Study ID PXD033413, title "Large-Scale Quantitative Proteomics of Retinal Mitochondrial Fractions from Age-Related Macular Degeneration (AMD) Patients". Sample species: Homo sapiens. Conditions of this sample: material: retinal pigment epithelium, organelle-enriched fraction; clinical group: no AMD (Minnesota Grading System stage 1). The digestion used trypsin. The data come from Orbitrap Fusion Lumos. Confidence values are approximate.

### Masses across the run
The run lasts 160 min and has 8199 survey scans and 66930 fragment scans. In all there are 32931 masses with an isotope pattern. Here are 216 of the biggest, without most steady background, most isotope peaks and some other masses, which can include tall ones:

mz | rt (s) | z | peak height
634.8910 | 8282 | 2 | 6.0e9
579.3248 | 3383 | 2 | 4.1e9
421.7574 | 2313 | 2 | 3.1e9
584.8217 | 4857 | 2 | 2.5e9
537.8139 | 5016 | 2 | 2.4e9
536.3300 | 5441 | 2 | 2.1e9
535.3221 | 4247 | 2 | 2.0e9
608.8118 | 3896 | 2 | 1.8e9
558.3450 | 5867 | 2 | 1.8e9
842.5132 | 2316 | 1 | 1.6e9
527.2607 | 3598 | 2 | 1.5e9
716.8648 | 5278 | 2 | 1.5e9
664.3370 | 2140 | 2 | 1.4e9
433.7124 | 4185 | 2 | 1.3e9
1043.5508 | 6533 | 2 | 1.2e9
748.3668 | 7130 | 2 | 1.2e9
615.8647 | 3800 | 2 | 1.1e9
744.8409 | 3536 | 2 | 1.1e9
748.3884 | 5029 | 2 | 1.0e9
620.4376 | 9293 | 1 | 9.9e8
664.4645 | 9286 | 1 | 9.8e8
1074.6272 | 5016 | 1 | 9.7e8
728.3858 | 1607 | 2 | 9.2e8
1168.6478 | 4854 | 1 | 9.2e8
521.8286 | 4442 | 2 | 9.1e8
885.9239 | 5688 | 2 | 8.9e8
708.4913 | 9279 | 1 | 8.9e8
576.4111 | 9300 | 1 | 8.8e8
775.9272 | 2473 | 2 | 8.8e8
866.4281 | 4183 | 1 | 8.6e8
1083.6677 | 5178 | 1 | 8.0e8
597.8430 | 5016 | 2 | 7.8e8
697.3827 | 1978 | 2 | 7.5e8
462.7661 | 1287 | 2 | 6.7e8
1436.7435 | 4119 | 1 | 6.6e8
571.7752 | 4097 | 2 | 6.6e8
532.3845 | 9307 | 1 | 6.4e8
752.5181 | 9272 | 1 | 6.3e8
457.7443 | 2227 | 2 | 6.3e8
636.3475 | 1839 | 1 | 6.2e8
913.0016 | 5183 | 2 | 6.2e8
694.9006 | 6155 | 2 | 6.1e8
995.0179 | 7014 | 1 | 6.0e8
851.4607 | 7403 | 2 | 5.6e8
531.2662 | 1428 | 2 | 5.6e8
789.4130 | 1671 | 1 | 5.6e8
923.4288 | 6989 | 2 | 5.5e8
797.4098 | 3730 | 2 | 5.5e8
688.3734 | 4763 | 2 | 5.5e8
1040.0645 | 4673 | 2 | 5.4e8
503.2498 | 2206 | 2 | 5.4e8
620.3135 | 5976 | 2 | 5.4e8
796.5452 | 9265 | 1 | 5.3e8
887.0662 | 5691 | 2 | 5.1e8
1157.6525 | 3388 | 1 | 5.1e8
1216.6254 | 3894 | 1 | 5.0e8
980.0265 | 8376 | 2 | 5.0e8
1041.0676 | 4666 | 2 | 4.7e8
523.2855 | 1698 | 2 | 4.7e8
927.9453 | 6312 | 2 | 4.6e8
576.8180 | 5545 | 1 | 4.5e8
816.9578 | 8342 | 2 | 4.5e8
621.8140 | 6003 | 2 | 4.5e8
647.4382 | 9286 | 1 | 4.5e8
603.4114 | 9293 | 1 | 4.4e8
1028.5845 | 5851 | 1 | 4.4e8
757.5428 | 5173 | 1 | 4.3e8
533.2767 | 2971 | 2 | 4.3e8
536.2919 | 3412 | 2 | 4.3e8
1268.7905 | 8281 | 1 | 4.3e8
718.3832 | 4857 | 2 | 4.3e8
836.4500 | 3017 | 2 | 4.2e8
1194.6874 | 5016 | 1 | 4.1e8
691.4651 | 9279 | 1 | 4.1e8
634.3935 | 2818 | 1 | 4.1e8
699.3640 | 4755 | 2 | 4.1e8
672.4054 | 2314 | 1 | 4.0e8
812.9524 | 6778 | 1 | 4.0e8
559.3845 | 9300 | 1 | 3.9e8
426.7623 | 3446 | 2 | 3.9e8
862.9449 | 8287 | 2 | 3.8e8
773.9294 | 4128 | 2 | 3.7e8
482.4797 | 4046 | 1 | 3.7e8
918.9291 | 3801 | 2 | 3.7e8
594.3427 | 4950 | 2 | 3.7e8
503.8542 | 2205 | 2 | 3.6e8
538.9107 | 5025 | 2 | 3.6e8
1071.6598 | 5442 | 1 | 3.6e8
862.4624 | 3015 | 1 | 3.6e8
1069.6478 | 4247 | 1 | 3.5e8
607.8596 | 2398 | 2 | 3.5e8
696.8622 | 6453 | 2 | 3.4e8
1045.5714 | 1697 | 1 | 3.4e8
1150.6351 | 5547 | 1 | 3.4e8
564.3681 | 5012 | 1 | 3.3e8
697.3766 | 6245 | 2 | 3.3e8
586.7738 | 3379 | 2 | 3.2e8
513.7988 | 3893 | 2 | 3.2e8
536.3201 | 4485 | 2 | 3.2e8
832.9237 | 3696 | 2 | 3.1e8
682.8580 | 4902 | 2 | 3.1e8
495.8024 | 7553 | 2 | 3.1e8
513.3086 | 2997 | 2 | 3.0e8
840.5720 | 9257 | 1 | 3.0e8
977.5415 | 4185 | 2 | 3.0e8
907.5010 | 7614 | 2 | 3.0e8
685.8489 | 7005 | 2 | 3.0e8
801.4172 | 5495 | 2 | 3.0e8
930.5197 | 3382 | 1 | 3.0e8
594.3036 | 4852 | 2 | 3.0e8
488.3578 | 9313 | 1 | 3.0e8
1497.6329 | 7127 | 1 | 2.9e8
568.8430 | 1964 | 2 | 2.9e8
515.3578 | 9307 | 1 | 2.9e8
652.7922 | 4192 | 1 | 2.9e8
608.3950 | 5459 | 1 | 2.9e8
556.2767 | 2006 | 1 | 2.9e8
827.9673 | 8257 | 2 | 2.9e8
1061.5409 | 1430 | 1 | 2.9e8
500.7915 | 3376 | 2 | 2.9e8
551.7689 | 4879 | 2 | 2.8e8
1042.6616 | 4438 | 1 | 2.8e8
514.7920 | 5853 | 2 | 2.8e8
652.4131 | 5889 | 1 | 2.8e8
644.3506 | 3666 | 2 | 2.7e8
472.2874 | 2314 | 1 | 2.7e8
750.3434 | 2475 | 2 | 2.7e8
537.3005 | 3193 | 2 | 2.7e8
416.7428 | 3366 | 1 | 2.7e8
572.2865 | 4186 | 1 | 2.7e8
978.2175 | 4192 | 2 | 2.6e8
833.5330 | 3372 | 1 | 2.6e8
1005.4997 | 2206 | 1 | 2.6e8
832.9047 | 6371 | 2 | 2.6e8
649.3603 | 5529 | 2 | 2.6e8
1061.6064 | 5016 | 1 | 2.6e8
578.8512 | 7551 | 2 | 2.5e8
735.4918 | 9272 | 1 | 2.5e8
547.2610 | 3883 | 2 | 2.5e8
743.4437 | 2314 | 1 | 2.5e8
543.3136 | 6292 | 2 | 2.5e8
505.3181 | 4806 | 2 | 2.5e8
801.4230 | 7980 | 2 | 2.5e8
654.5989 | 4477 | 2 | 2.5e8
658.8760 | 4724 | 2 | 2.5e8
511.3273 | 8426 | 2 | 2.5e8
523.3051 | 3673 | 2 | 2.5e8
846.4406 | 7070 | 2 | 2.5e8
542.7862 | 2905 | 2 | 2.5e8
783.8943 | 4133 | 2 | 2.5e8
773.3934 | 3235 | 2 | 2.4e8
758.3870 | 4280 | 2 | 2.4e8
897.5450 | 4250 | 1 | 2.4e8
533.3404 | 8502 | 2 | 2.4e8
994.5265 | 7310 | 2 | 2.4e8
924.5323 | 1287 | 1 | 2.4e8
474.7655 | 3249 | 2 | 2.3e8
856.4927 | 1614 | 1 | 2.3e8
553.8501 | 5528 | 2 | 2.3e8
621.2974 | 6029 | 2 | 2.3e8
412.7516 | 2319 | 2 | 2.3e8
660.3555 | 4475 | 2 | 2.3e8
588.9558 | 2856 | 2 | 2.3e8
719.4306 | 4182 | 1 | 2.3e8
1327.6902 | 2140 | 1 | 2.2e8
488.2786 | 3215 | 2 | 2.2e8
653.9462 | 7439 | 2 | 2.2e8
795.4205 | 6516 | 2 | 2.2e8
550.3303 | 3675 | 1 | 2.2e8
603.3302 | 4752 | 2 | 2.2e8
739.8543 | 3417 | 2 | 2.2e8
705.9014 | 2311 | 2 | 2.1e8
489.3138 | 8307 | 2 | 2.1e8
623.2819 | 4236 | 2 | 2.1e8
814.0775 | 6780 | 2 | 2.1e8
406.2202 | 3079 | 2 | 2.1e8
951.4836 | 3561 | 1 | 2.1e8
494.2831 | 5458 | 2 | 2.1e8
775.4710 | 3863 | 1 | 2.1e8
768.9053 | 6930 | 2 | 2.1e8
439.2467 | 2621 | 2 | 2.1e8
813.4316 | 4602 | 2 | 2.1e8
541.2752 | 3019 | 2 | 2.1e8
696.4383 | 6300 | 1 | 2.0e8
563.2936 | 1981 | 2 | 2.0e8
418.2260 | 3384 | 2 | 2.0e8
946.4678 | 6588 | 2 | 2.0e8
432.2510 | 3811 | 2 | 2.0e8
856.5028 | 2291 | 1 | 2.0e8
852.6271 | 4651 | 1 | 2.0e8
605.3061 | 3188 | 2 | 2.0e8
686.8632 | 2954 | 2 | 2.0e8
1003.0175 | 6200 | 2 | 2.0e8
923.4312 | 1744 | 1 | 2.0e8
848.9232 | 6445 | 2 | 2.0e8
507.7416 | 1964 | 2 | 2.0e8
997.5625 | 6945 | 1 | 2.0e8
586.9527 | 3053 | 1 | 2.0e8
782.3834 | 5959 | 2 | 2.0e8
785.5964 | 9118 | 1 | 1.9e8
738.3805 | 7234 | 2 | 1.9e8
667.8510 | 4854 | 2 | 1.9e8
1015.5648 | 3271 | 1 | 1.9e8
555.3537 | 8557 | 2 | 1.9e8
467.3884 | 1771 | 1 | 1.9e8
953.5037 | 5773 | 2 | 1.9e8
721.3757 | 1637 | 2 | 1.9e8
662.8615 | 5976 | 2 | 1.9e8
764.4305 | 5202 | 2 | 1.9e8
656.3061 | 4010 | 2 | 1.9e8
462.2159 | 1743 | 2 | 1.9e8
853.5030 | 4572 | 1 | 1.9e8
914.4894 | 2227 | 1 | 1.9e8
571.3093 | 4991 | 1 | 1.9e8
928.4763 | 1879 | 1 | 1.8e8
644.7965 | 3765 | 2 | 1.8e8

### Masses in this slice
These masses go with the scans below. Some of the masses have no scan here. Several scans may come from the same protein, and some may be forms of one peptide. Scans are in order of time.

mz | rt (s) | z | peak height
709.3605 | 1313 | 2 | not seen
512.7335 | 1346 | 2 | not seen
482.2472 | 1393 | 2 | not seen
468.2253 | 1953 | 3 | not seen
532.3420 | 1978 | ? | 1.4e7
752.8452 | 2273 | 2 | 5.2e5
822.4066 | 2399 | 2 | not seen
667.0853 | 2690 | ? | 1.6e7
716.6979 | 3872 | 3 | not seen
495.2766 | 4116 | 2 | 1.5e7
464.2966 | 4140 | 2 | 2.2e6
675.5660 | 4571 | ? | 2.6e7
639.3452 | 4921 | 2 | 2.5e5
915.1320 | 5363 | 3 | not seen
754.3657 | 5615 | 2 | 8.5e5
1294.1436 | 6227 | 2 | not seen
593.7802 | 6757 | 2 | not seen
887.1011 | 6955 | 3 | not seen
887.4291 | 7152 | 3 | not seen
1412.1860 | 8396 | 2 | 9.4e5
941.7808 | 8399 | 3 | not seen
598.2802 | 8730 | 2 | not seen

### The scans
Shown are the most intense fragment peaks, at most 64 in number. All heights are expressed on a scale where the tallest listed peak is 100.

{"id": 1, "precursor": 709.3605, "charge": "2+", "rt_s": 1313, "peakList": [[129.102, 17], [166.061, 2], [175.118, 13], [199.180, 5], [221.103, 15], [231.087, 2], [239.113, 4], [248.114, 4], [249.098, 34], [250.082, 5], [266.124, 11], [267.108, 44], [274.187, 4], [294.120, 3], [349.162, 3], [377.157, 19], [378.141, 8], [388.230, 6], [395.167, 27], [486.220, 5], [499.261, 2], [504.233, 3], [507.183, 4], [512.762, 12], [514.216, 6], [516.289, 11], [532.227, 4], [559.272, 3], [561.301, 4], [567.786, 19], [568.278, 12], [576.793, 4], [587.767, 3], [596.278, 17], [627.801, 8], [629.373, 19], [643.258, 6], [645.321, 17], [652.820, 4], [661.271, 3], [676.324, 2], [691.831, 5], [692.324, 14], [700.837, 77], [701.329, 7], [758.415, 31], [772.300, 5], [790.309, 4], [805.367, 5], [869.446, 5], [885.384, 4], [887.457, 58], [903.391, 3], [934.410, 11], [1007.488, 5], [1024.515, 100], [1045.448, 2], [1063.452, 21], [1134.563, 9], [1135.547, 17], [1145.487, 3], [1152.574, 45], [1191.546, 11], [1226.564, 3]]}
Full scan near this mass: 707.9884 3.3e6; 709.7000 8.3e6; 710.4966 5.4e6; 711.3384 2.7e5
Plausible peptides:
1) LLKEEEDEKER	firm, 99%
From: Microfibrillar-associated protein 3-like (MFAP3L, O75121)
Ion assignments:
m/z 175.12: y(1)
m/z 199.18: a(2)
m/z 532.23: y(8)++
m/z 561.30: y(4)
m/z 587.77: y(9)-NH3++
m/z 596.28: y(9)++
m/z 652.82: y(10)++
m/z 676.32: y(5)
m/z 805.37: y(6)
m/z 934.41: y(7)
m/z 1045.45: y(8)-H2O
m/z 1063.45: y(8)
m/z 1191.55: y(9)
Another precursor seems to contribute: EHQHEEIQNVR/2 at m/z 709.84, with b(2) 267.11, y(2) 274.19, y(3) 388.23, b(3) 395.17, y(4) 516.29, y(5) 629.37, b(5) 661.27, y(6) 758.42, b(6) 790.31, y(7) 887.46, b(7) 903.39, y(8) 1024.52, b(9) 1145.49, y(9) 1152.57

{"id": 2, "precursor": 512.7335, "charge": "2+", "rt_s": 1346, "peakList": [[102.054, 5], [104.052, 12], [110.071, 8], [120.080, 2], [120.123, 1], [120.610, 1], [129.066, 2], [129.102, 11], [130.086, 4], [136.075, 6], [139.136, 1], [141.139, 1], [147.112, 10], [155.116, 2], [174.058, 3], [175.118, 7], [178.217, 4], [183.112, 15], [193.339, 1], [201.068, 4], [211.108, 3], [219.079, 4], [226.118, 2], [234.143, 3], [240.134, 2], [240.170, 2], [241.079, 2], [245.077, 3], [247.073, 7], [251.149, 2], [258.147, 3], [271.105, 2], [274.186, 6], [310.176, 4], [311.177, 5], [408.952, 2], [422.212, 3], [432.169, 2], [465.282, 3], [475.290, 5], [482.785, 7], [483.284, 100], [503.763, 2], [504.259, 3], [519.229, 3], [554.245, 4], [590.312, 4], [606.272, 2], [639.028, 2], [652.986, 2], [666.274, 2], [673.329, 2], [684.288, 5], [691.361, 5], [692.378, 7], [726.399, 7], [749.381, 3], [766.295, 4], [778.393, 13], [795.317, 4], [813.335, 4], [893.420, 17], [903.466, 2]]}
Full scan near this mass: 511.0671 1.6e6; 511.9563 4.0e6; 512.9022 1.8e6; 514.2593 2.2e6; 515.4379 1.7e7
Plausible peptides:
1) MDSTDQISK	firm, 99%
From: Interphotoreceptor matrix proteoglycan 2 (IMPG2, Q9BZV3)
Ion assignments:
m/z 104.05: imm M
m/z 129.10: y(1)-H2O
m/z 130.09: y(1)-NH3
m/z 147.11: y(1)
m/z 219.08: a(2)
m/z 234.14: y(2)
m/z 247.07: b(2)
m/z 432.17: int STDQ
m/z 475.29: y(4)
m/z 590.31: y(5)
m/z 691.36: y(6)
m/z 778.39: y(7)
m/z 893.42: y(8)

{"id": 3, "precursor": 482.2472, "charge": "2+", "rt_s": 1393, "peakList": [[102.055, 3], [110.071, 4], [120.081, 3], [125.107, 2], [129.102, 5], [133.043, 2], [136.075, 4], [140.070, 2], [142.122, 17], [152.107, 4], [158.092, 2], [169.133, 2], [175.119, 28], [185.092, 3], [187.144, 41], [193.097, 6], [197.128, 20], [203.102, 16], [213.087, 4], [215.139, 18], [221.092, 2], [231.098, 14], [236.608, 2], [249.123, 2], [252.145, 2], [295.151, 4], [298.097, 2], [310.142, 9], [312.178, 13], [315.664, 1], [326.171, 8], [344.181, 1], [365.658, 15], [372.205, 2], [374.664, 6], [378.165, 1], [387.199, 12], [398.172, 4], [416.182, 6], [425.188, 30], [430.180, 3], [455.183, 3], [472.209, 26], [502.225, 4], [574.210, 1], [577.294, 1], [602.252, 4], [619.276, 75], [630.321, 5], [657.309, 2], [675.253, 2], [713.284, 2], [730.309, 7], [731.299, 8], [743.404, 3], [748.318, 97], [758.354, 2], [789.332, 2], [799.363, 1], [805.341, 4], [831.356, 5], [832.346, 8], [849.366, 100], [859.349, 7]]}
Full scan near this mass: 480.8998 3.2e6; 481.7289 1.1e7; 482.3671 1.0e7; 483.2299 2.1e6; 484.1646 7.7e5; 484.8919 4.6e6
Plausible peptides:
1) GYLKDPDR	good, 90%
From: Long-chain-fatty-acid--CoA ligase 6 (ACSL6, Q9UKU0)
Ion assignments:
m/z 136.08: imm Y
m/z 158.09: y(1)-NH3
m/z 175.12: y(1)
m/z 193.10: a(2)
m/z 221.09: b(2)
m/z 315.66: y(5)++
m/z 372.21: y(6)++
m/z 387.20: y(3)
m/z 502.23: y(4)
m/z 577.29: b(5)
m/z 630.32: y(5)
m/z 743.40: y(6)
Another precursor seems to contribute: ITEFC(+57.02)HR/2 at m/z 481.73, with b(2) 215.14, y(2) 312.18, b(3) 344.18, y(3) 472.21, y(4) 619.28, y(5) 748.32, y(6) 849.37

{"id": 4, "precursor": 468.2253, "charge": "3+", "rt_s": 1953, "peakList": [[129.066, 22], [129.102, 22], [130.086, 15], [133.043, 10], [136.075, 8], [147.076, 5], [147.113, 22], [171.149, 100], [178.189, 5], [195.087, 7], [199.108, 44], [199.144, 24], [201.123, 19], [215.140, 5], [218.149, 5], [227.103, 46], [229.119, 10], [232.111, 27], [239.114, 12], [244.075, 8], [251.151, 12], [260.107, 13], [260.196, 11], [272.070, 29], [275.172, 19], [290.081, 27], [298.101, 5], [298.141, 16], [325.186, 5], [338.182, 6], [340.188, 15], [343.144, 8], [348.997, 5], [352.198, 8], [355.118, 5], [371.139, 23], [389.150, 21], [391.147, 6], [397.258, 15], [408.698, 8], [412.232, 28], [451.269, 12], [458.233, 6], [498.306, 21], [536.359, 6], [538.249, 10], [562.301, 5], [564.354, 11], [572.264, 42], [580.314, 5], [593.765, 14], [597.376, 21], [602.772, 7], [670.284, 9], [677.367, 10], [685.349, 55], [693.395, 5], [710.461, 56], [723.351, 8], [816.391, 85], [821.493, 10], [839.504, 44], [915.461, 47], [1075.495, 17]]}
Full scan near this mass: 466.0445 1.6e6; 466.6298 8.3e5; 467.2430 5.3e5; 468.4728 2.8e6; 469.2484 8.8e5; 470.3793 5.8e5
Plausible peptides:
1) VVEC(+57.02)VMLC(+57.02)HGAK	firm, 99%
From: Long-chain-fatty-acid--CoA ligase 1 (ACSL1, P33121)
Ion assignments:
m/z 129.07: int GA
m/z 129.10: y(1)-H2O
m/z 130.09: y(1)-NH3
m/z 133.04: imm C(cam)
m/z 147.11: y(1)
m/z 171.15: a(2)
m/z 195.09: int HG
m/z 199.14: b(2)
m/z 201.12: y(2)-NH3
m/z 218.15: y(2)
m/z 229.12: int VE
m/z 232.11: int C(+57.02)V-CO
m/z 260.11: int C(+57.02)V
m/z 272.07: int EC(+57.02)-H2O
m/z 275.17: y(3)
m/z 290.08: int EC(+57.02)
m/z 298.10: int C(+57.02)H
m/z 355.12: int C(+57.02)HG
m/z 371.14: int VEC(+57.02)-H2O
m/z 389.15: int VEC(+57.02)
m/z 391.15: int C(+57.02)VM
m/z 408.70: y(7)++
m/z 412.23: y(4)
m/z 458.23: y(8)++
m/z 538.25: y(9)++
m/z 572.26: y(5)
m/z 593.77: y(10)-H2O++
m/z 602.77: y(10)++
m/z 685.35: y(6)
m/z 816.39: y(7)
m/z 915.46: y(8)
m/z 1075.50: y(9)

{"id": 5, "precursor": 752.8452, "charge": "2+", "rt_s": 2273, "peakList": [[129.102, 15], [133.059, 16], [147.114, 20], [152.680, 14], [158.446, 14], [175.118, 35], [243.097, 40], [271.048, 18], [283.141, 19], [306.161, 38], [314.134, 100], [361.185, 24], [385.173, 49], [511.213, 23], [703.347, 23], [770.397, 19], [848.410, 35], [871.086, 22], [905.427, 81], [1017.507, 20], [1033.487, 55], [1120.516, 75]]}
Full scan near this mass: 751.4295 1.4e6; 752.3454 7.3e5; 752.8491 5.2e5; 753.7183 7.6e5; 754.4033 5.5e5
Plausible peptides:
1) (+42.01)-AEAASGAGGTSLEGER	firm, 99%
From: Anoctamin-8 (ANO8, Q9HCE9)
Ion assignments:
m/z 175.12: y(1)
m/z 243.10: b(2)
m/z 314.13: b(3)
m/z 361.19: y(3)
m/z 385.17: b(4)
m/z 511.21: b(6)-H2O
m/z 848.41: y(8)
m/z 905.43: y(9)
m/z 1033.49: y(11)
m/z 1120.52: y(12)

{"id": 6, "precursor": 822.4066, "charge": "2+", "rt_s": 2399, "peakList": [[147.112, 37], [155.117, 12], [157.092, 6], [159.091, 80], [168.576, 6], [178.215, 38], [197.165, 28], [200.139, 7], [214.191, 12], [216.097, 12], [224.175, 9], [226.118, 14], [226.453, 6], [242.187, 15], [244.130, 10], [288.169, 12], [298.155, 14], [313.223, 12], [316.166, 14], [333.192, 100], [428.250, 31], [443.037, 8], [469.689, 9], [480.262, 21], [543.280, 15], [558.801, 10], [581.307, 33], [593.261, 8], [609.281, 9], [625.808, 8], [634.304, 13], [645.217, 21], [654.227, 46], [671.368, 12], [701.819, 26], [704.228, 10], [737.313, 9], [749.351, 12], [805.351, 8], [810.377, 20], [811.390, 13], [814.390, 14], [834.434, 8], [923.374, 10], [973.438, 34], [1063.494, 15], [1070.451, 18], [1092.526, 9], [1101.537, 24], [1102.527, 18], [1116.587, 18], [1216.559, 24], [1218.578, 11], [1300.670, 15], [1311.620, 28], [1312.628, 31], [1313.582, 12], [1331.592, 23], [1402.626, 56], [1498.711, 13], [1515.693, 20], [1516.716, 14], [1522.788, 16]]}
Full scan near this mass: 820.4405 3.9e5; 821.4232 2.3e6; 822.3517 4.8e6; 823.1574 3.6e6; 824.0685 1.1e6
Plausible peptides:
1) KIADDKYNDTFWK	firm, 99%
From: Endoplasmin (HSP90B1, P14625)
Ion assignments:
m/z 147.11: y(1)
m/z 159.09: imm W
m/z 214.19: a(2)
m/z 224.18: b(2)-H2O
m/z 242.19: b(2)
m/z 244.13: int DK
m/z 313.22: b(3)
m/z 316.17: y(2)-NH3
m/z 333.19: y(2)
m/z 428.25: b(4)
m/z 480.26: y(3)
m/z 543.28: b(5)
m/z 581.31: y(4)
m/z 671.37: b(6)
m/z 701.82: y(11)++
m/z 749.35: b(12)++
m/z 810.38: y(6)
m/z 834.43: b(7)
m/z 973.44: y(7)
m/z 1063.49: b(9)
m/z 1101.54: y(8)
m/z 1216.56: y(9)
m/z 1311.62: b(11)
m/z 1312.63: b(11) isotope
m/z 1313.58: y(10)-H2O
m/z 1331.59: y(10)
m/z 1402.63: y(11)
m/z 1515.69: y(12)

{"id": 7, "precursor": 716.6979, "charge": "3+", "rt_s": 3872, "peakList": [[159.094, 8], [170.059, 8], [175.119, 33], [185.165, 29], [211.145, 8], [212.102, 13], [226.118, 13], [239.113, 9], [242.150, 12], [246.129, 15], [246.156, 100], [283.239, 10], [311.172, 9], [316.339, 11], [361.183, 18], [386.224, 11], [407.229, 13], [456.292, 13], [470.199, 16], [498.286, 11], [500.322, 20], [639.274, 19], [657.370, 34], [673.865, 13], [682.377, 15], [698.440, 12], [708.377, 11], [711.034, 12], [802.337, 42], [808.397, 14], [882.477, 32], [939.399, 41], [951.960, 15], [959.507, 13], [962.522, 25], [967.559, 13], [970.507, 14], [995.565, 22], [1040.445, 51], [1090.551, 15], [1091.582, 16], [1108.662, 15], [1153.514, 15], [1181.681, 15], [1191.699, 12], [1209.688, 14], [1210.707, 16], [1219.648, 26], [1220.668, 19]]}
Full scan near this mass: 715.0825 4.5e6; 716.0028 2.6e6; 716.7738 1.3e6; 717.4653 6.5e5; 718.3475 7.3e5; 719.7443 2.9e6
Plausible peptides:
1) RSVIGSGPQLLTHYYDDAR	firm, 99%
From: Long-chain-fatty-acid--CoA ligase 6 (ACSL6, Q9UKU0)
Ion assignments:
m/z 175.12: y(1)
m/z 226.12: int PQ
m/z 239.11: int TH
m/z 242.15: int QL
m/z 246.16: y(2)
m/z 361.18: y(3)
m/z 456.29: b(4)
m/z 470.20: y(7)++
m/z 498.29: b(10)++
m/z 639.27: y(5)
m/z 657.37: b(7)
m/z 711.03: precursor-NH3+++
m/z 802.34: y(6)
m/z 882.48: b(9)
m/z 939.40: y(7)
m/z 951.96: b(17)++
m/z 995.57: b(10)
m/z 1040.45: y(8)
m/z 1108.66: b(11)
m/z 1153.51: y(9)
m/z 1191.70: b(12)-H2O
m/z 1209.69: b(12)

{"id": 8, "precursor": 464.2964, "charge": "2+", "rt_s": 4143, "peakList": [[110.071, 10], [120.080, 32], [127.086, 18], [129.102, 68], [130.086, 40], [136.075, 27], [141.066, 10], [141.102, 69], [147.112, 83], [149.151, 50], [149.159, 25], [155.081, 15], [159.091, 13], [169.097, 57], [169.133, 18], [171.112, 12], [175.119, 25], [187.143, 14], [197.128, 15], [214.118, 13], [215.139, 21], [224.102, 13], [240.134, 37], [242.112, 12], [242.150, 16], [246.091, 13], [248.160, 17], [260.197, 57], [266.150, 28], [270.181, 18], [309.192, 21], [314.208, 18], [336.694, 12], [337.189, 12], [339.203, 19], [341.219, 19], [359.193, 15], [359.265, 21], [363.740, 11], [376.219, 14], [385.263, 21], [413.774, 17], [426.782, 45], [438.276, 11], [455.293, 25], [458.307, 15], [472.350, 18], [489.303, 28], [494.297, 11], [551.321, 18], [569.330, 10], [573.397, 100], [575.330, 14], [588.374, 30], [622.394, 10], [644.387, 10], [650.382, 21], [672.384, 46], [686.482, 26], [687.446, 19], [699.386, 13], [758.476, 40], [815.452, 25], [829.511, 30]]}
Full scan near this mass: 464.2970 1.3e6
Plausible peptides:
1) GTT(-18.01)ITLVLK	tentative, 45%
2) GT(-18.01)TITLVLK	tentative, 40%
Positional isomers that this scan does not fully resolve.
From: Endoplasmin (HSP90B1, P14625)
Ion assignments for the first candidate:
m/z 129.10: y(1)-H2O
m/z 130.09: y(1)-NH3
m/z 141.07: b(2)-H2O
m/z 147.11: y(1)
m/z 214.12: a(3)
m/z 224.10: b(3)-H2O
m/z 242.11: b(3)
m/z 260.20: y(2)
m/z 314.21: int TLV
m/z 337.19: b(4)-H2O
m/z 359.27: y(3)
m/z 385.26: y(7)++
m/z 426.78: y(8)-H2O++
m/z 455.29: precursor-H2O++
m/z 472.35: y(4)
m/z 551.32: b(6)-H2O
m/z 569.33: b(6)
m/z 573.40: y(5)
m/z 650.38: b(7)-H2O
m/z 686.48: y(6)

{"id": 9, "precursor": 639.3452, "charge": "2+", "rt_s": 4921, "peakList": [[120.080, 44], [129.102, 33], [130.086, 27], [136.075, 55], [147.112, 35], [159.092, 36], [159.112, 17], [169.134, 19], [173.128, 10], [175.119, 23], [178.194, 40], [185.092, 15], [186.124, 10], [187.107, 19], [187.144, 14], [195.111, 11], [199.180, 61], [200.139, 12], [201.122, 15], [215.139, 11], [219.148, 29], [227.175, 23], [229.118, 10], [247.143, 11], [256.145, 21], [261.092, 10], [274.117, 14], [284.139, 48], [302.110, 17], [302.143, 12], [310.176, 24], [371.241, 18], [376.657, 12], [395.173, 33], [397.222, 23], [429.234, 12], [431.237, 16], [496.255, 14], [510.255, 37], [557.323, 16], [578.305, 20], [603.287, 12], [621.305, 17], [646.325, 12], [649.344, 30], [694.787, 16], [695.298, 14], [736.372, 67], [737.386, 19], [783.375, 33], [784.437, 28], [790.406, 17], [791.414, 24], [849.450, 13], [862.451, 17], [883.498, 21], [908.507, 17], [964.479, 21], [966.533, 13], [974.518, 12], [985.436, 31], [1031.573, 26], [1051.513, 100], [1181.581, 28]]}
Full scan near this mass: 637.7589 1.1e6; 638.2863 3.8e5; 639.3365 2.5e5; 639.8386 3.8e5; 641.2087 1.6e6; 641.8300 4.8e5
Plausible peptides:
1) LLSDLSAFGGAAR	firm, 99%
From: BLOC-2 complex member HPS6 (HPS6, Q86YV9)
Ion assignments:
m/z 120.08: imm F
m/z 175.12: y(1)
m/z 199.18: a(2)
m/z 227.18: b(2)
m/z 429.23: b(4)
m/z 431.24: y(5)
m/z 578.31: y(6)
m/z 649.34: y(7)
m/z 736.37: y(8)
m/z 849.45: y(9)
m/z 964.48: y(10)
m/z 1051.51: y(11)

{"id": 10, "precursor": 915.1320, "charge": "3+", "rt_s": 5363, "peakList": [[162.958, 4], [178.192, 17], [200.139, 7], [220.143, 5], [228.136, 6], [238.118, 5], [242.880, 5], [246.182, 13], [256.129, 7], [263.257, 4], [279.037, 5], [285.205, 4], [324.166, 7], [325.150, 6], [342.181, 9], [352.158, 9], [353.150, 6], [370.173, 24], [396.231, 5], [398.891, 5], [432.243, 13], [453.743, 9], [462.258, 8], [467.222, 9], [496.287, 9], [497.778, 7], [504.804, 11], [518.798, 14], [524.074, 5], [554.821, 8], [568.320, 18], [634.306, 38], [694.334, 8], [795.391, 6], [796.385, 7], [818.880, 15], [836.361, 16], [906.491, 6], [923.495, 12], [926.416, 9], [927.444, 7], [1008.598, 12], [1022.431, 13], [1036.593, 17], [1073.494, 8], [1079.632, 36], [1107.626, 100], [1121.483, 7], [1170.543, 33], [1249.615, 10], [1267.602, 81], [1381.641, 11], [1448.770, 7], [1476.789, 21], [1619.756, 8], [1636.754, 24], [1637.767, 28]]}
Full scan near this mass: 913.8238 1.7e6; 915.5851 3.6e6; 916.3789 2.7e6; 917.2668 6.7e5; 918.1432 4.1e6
Plausible peptides:
1) RKPADLQNLAPGTNPPFMTFDGEVK	firm, 99%
From: Chloride intracellular channel protein 6 (CLIC6, Q96NY7)
Ion assignments:
m/z 200.14: int NL-CO
m/z 228.14: int NL
m/z 238.12: int PGT-H2O
m/z 246.18: y(2)
m/z 256.13: int PGT
m/z 285.21: b(2)
m/z 342.18: int PPF
m/z 370.17: int PGTN
m/z 396.23: b(7)-H2O++
m/z 432.24: y(4)
m/z 453.74: b(8)-NH3++
m/z 462.26: b(8)++
m/z 467.22: int PGTNP
m/z 518.80: b(9)++
m/z 568.32: b(5)
m/z 634.31: y(11)++
m/z 694.33: y(6)
m/z 795.39: y(7)
m/z 818.88: y(15)++
m/z 906.49: b(8)-NH3
m/z 923.50: b(8)
m/z 926.42: y(8)
m/z 1008.60: a(9)
m/z 1036.59: b(9)
m/z 1073.49: y(9)
m/z 1079.63: a(10)
m/z 1107.63: b(10)
m/z 1170.54: y(10)
m/z 1249.62: b(23)++
m/z 1267.60: y(11)
m/z 1381.64: y(12)
m/z 1476.79: b(14)
m/z 1619.76: y(15)-NH3
m/z 1636.75: y(15)
m/z 1637.77: y(15) isotope

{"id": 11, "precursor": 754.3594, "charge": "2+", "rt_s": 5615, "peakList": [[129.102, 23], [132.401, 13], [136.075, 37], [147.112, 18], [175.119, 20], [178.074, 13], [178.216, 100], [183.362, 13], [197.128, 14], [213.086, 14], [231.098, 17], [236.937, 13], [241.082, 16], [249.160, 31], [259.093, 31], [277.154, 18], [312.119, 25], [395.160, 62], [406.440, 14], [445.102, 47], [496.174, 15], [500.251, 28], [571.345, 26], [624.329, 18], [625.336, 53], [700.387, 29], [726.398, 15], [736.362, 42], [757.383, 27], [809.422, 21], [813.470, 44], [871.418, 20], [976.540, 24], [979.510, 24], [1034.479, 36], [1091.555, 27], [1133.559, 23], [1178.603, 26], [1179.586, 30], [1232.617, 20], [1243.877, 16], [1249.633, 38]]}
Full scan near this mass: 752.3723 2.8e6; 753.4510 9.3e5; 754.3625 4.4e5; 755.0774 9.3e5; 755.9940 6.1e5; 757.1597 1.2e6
Plausible peptides:
1) EEASDYLELD(-18.01)TIK	tentative, 60%
2) EEASDYLELDT(-18.01)IK	speculative, 30%
Positional isomers that this scan does not fully resolve.
From: Endoplasmin (HSP90B1, P14625)
Ion assignments for the first candidate:
m/z 129.10: y(1)-H2O
m/z 136.08: imm Y
m/z 147.11: y(1)
m/z 231.10: a(2)
m/z 241.08: b(2)-H2O
m/z 259.09: b(2)
m/z 312.12: b(3)-H2O
m/z 571.35: y(5)
m/z 700.39: y(6)
m/z 813.47: y(7)
m/z 976.54: y(8)
m/z 1091.56: y(9)
m/z 1178.60: y(10)
m/z 1232.62: y(11)-NH3
m/z 1249.63: y(11)

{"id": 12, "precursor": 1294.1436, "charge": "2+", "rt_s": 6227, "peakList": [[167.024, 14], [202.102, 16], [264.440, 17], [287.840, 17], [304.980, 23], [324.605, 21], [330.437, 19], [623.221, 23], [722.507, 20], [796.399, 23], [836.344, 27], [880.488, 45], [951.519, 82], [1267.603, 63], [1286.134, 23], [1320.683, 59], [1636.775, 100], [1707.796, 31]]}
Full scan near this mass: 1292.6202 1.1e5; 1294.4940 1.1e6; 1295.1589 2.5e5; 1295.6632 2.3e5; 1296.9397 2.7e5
Against scan 10, the neutral mass is about 156.10 Da lighter. The peaks in common include that scan's y(11) and y(15). Moved by the same mass: scan 10's b(9) to 880.49 (b(8) here), b(10) to 951.52 (b(9) here), b(14) to 1320.68 (b(13) here).
Plausible peptides:
1) KPADLQNLAPGTNPPFMTFDGEVK	tentative, 60%
From: Chloride intracellular channel protein 6 (CLIC6, Q96NY7), if the peptide is right
Ion assignments:
m/z 880.49: b(8)
m/z 951.52: b(9)
m/z 1267.60: y(11)
m/z 1320.68: b(13)
m/z 1636.78: y(15)
m/z 1707.80: y(16)

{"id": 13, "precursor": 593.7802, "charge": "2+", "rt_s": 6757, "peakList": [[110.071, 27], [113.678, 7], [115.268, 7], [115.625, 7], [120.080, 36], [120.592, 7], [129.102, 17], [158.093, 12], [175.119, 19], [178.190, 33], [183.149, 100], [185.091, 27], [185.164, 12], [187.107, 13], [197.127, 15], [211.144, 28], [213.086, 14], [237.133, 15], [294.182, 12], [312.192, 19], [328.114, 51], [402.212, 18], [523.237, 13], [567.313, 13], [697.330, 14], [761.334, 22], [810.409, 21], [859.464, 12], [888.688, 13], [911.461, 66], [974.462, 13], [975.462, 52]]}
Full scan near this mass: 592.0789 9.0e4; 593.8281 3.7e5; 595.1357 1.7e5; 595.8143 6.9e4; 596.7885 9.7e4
Plausible peptides: no confident match

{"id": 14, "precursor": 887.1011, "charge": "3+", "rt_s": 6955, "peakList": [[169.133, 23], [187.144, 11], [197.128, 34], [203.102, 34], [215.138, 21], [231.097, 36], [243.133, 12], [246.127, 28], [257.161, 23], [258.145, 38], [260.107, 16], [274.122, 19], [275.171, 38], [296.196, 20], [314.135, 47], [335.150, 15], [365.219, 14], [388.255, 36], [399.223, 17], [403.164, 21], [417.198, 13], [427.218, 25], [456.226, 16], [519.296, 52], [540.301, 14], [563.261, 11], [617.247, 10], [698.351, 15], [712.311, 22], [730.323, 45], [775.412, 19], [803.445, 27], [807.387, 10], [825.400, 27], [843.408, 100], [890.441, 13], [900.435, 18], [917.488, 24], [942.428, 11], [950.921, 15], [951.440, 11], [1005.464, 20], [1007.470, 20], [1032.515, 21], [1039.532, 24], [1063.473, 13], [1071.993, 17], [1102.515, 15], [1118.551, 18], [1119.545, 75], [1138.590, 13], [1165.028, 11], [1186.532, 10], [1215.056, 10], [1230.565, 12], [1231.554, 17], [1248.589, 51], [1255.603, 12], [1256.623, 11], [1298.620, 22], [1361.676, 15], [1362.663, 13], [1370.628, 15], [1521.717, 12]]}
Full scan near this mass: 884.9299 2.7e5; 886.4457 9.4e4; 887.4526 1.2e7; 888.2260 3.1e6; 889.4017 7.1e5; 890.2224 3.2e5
Plausible peptides:
1) LTSDPTDIPVVC(+57.02)LESDNGNIMIQK	firm, 99%
From: Ragulator complex protein LAMTOR5 (LAMTOR5, O43504)
Ion assignments:
m/z 187.14: a(2)
m/z 197.13: b(2)-H2O
m/z 215.14: b(2)
m/z 243.13: int LE
m/z 246.13: int C(+57.02)L-CO
m/z 257.16: y(2)-H2O
m/z 258.15: y(2)-NH3
m/z 260.11: int VC(+57.02)
m/z 274.12: int C(+57.02)L
m/z 275.17: y(2)
m/z 296.20: int PVV
m/z 314.14: int DPT
m/z 388.26: y(3)
m/z 403.16: int C(+57.02)LE
m/z 417.20: b(4)
m/z 427.22: int PTDI
m/z 456.23: int PVVC(+57.02)
m/z 519.30: y(4)
m/z 698.35: int PVVC(+57.02)LE
m/z 712.31: b(7)-H2O
m/z 730.32: b(7)
m/z 803.45: y(7)
m/z 825.40: b(8)-H2O
m/z 843.41: b(8)
m/z 900.44: y(16)-NH3++
m/z 917.49: y(8)
m/z 1032.52: y(9)
m/z 1039.53: b(10)
m/z 1102.52: y(10)-NH3
m/z 1119.55: y(10)
m/z 1138.59: b(11)
m/z 1230.57: y(11)-H2O
m/z 1231.55: y(11)-NH3
m/z 1248.59: y(11)
m/z 1298.62: b(12)
m/z 1361.68: y(12)
m/z 1521.72: y(13)

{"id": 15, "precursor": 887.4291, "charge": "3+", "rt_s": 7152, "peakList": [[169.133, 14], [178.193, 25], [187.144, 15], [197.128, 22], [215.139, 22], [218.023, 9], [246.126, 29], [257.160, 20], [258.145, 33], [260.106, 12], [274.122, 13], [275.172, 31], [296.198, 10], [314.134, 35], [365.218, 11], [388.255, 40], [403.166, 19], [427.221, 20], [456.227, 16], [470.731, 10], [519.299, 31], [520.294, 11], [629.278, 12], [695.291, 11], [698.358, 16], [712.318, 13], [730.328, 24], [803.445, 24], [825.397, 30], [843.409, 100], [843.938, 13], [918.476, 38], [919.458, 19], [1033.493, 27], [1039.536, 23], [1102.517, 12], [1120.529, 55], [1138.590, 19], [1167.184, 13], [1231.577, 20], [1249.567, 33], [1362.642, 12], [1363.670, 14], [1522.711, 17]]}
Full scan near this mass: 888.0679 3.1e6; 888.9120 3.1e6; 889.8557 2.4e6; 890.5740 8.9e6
Relative to scan 14, the neutral mass is about 0.98 Da heavier. The peaks in common include scan 14's b(7), b(8), b(10), b(11), y(2), y(3), y(4) and y(7). Shifted by that mass: that scan's y(8) to 918.48, y(9) to 1033.49, y(10) to 1120.53, y(11) to 1249.57, y(12) to 1362.64.
Plausible peptides:
1) LTSDPTDIPVVC(+57.02)LESDN(+0.98)GNIMIQK	firm, 98%
From: Ragulator complex protein LAMTOR5 (LAMTOR5, O43504)
Ion assignments:
m/z 187.14: a(2)
m/z 197.13: b(2)-H2O
m/z 215.14: b(2)
m/z 246.13: int C(+57.02)L-CO
m/z 257.16: y(2)-H2O
m/z 258.15: y(2)-NH3
m/z 260.11: int VC(+57.02)
m/z 274.12: int C(+57.02)L
m/z 275.17: y(2)
m/z 296.20: int PVV
m/z 314.13: int DPT
m/z 388.26: y(3)
m/z 403.17: int C(+57.02)LE
m/z 427.22: int PTDI
m/z 456.23: int PVVC(+57.02)
m/z 519.30: y(4)
m/z 698.36: int PVVC(+57.02)LE
m/z 712.32: b(7)-H2O
m/z 730.33: b(7)
m/z 803.45: y(7)
m/z 825.40: b(8)-H2O
m/z 843.41: b(8)
m/z 918.48: y(8)
m/z 1033.49: y(9)
m/z 1039.54: b(10)
m/z 1102.52: y(10)-H2O
m/z 1120.53: y(10)
m/z 1138.59: b(11)
m/z 1231.58: y(11)-H2O
m/z 1249.57: y(11)
m/z 1362.64: y(12)
m/z 1522.71: y(13)

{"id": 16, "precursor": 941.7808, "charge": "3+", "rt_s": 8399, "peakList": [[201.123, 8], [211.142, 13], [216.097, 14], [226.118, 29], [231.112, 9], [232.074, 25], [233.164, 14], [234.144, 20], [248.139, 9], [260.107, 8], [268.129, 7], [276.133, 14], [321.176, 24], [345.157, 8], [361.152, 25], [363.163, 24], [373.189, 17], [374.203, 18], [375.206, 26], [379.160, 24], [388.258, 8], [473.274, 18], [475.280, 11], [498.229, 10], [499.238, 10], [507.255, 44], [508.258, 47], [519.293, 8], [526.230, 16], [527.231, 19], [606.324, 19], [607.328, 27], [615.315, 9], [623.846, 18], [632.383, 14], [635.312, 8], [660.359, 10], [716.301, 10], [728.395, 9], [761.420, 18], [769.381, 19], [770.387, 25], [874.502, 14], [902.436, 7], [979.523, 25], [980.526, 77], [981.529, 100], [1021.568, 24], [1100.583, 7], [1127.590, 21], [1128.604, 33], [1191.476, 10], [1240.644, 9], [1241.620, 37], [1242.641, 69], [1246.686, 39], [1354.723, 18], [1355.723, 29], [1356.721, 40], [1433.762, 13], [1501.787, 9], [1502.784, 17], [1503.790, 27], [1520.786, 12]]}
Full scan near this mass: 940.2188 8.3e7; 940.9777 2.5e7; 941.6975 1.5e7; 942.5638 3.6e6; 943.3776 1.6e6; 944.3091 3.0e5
Plausible peptides:
1) AC(+57.02)IENGASC(+57.02)IDISGEPQFLELMQLK	good, 90%
From: Saccharopine dehydrogenase-like oxidoreductase (SCCPDH, Q8NBX0)
Ion assignments:
m/z 232.07: b(2)
m/z 345.16: b(3)
m/z 388.26: y(3)
m/z 519.29: y(4)
m/z 623.85: y(10)++
m/z 632.38: y(5)
m/z 716.30: b(7)
m/z 761.42: y(6)
m/z 874.50: y(7)
m/z 1021.57: y(8)
m/z 1191.48: b(11)
m/z 1246.69: y(10)
m/z 1501.79: y(13)-H2O

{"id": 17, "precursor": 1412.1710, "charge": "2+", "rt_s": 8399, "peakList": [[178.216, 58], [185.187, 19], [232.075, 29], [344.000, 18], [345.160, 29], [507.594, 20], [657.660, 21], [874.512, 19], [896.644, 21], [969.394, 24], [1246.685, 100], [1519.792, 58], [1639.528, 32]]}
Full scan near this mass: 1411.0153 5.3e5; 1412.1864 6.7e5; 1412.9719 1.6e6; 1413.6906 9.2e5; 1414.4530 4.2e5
The same neutral mass as scan 16, at another charge and at about the same time. The peaks in common include that scan's b(2), b(3), y(7) and y(10).
Plausible peptides:
1) AC(+57.02)IENGASC(+57.02)IDISGEPQFLELMQLK	tentative, 60%
From: Saccharopine dehydrogenase-like oxidoreductase (SCCPDH, Q8NBX0), if the peptide is right
Ion assignments:
m/z 232.08: b(2)
m/z 345.16: b(3)
m/z 874.51: y(7)
m/z 1246.69: y(10)
m/z 1519.79: y(13)

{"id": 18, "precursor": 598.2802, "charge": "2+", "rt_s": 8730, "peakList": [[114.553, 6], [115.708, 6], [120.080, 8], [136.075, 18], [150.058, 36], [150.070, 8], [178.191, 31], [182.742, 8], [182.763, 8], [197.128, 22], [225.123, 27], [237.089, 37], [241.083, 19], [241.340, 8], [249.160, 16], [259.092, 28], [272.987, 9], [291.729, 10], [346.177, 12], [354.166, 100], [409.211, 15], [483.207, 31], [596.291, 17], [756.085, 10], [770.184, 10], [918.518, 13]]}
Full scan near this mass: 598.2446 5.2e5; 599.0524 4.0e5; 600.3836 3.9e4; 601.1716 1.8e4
Plausible peptides:
1) (-17.03)-QIEELYSISM	firm, 99%
From: Long-chain-fatty-acid--CoA ligase 6 (ACSL6, Q9UKU0)
Ion assignments:
m/z 136.08: imm Y
m/z 150.06: y(1)
m/z 197.13: a(2)
m/z 225.12: b(2)
m/z 237.09: y(2)
m/z 241.08: int EE-H2O
m/z 259.09: int EE
m/z 354.17: b(3)
m/z 483.21: b(4)
m/z 596.29: b(5)

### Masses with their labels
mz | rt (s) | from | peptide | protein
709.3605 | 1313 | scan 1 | LLKEEEDEKER | MFAP3L
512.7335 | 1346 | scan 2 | MDSTDQISK | IMPG2
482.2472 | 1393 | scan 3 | GYLKDPDR | ACSL6
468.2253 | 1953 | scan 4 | VVEC(+57.02)VMLC(+57.02)HGAK | ACSL1
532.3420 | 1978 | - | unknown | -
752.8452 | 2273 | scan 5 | (+42.01)-AEAASGAGGTSLEGER | ANO8
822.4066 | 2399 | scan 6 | KIADDKYNDTFWK | HSP90B1
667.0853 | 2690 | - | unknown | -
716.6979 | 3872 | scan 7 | RSVIGSGPQLLTHYYDDAR | ACSL6
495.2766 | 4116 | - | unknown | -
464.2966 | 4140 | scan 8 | GTT(-18.01)ITLVLK (site uncertain) | HSP90B1
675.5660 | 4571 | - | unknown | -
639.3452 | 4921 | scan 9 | LLSDLSAFGGAAR | HPS6
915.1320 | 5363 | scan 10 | RKPADLQNLAPGTNPPFMTFDGEVK | CLIC6
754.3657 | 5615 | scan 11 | EEASDYLELD(-18.01)TIK (site uncertain) | HSP90B1
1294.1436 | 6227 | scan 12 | KPADLQNLAPGTNPPFMTFDGEVK (uncertain) | CLIC6, if the peptide is right
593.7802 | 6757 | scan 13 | unknown | -
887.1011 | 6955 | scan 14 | LTSDPTDIPVVC(+57.02)LESDNGNIMIQK | LAMTOR5
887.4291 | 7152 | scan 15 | LTSDPTDIPVVC(+57.02)LESDN(+0.98)GNIMIQK | LAMTOR5
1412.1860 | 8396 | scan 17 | AC(+57.02)IENGASC(+57.02)IDISGEPQFLELMQLK (uncertain) | SCCPDH, if the peptide is right
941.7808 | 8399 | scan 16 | AC(+57.02)IENGASC(+57.02)IDISGEPQFLELMQLK | SCCPDH
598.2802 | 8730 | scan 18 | (-17.03)-QIEELYSISM | ACSL6

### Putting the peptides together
- Scans 3, 7 and 18: 3 peptides of Long-chain-fatty-acid--CoA ligase 6 (ACSL6, Q9UKU0). These scans cover residues 72-90, 518-525 and 688-697 of its 697 residues.
- Scans 6, 8 and 11: 3 peptides of Endoplasmin (HSP90B1, P14625). These scans cover residues 244-265 and 474-486 of its 803 residues.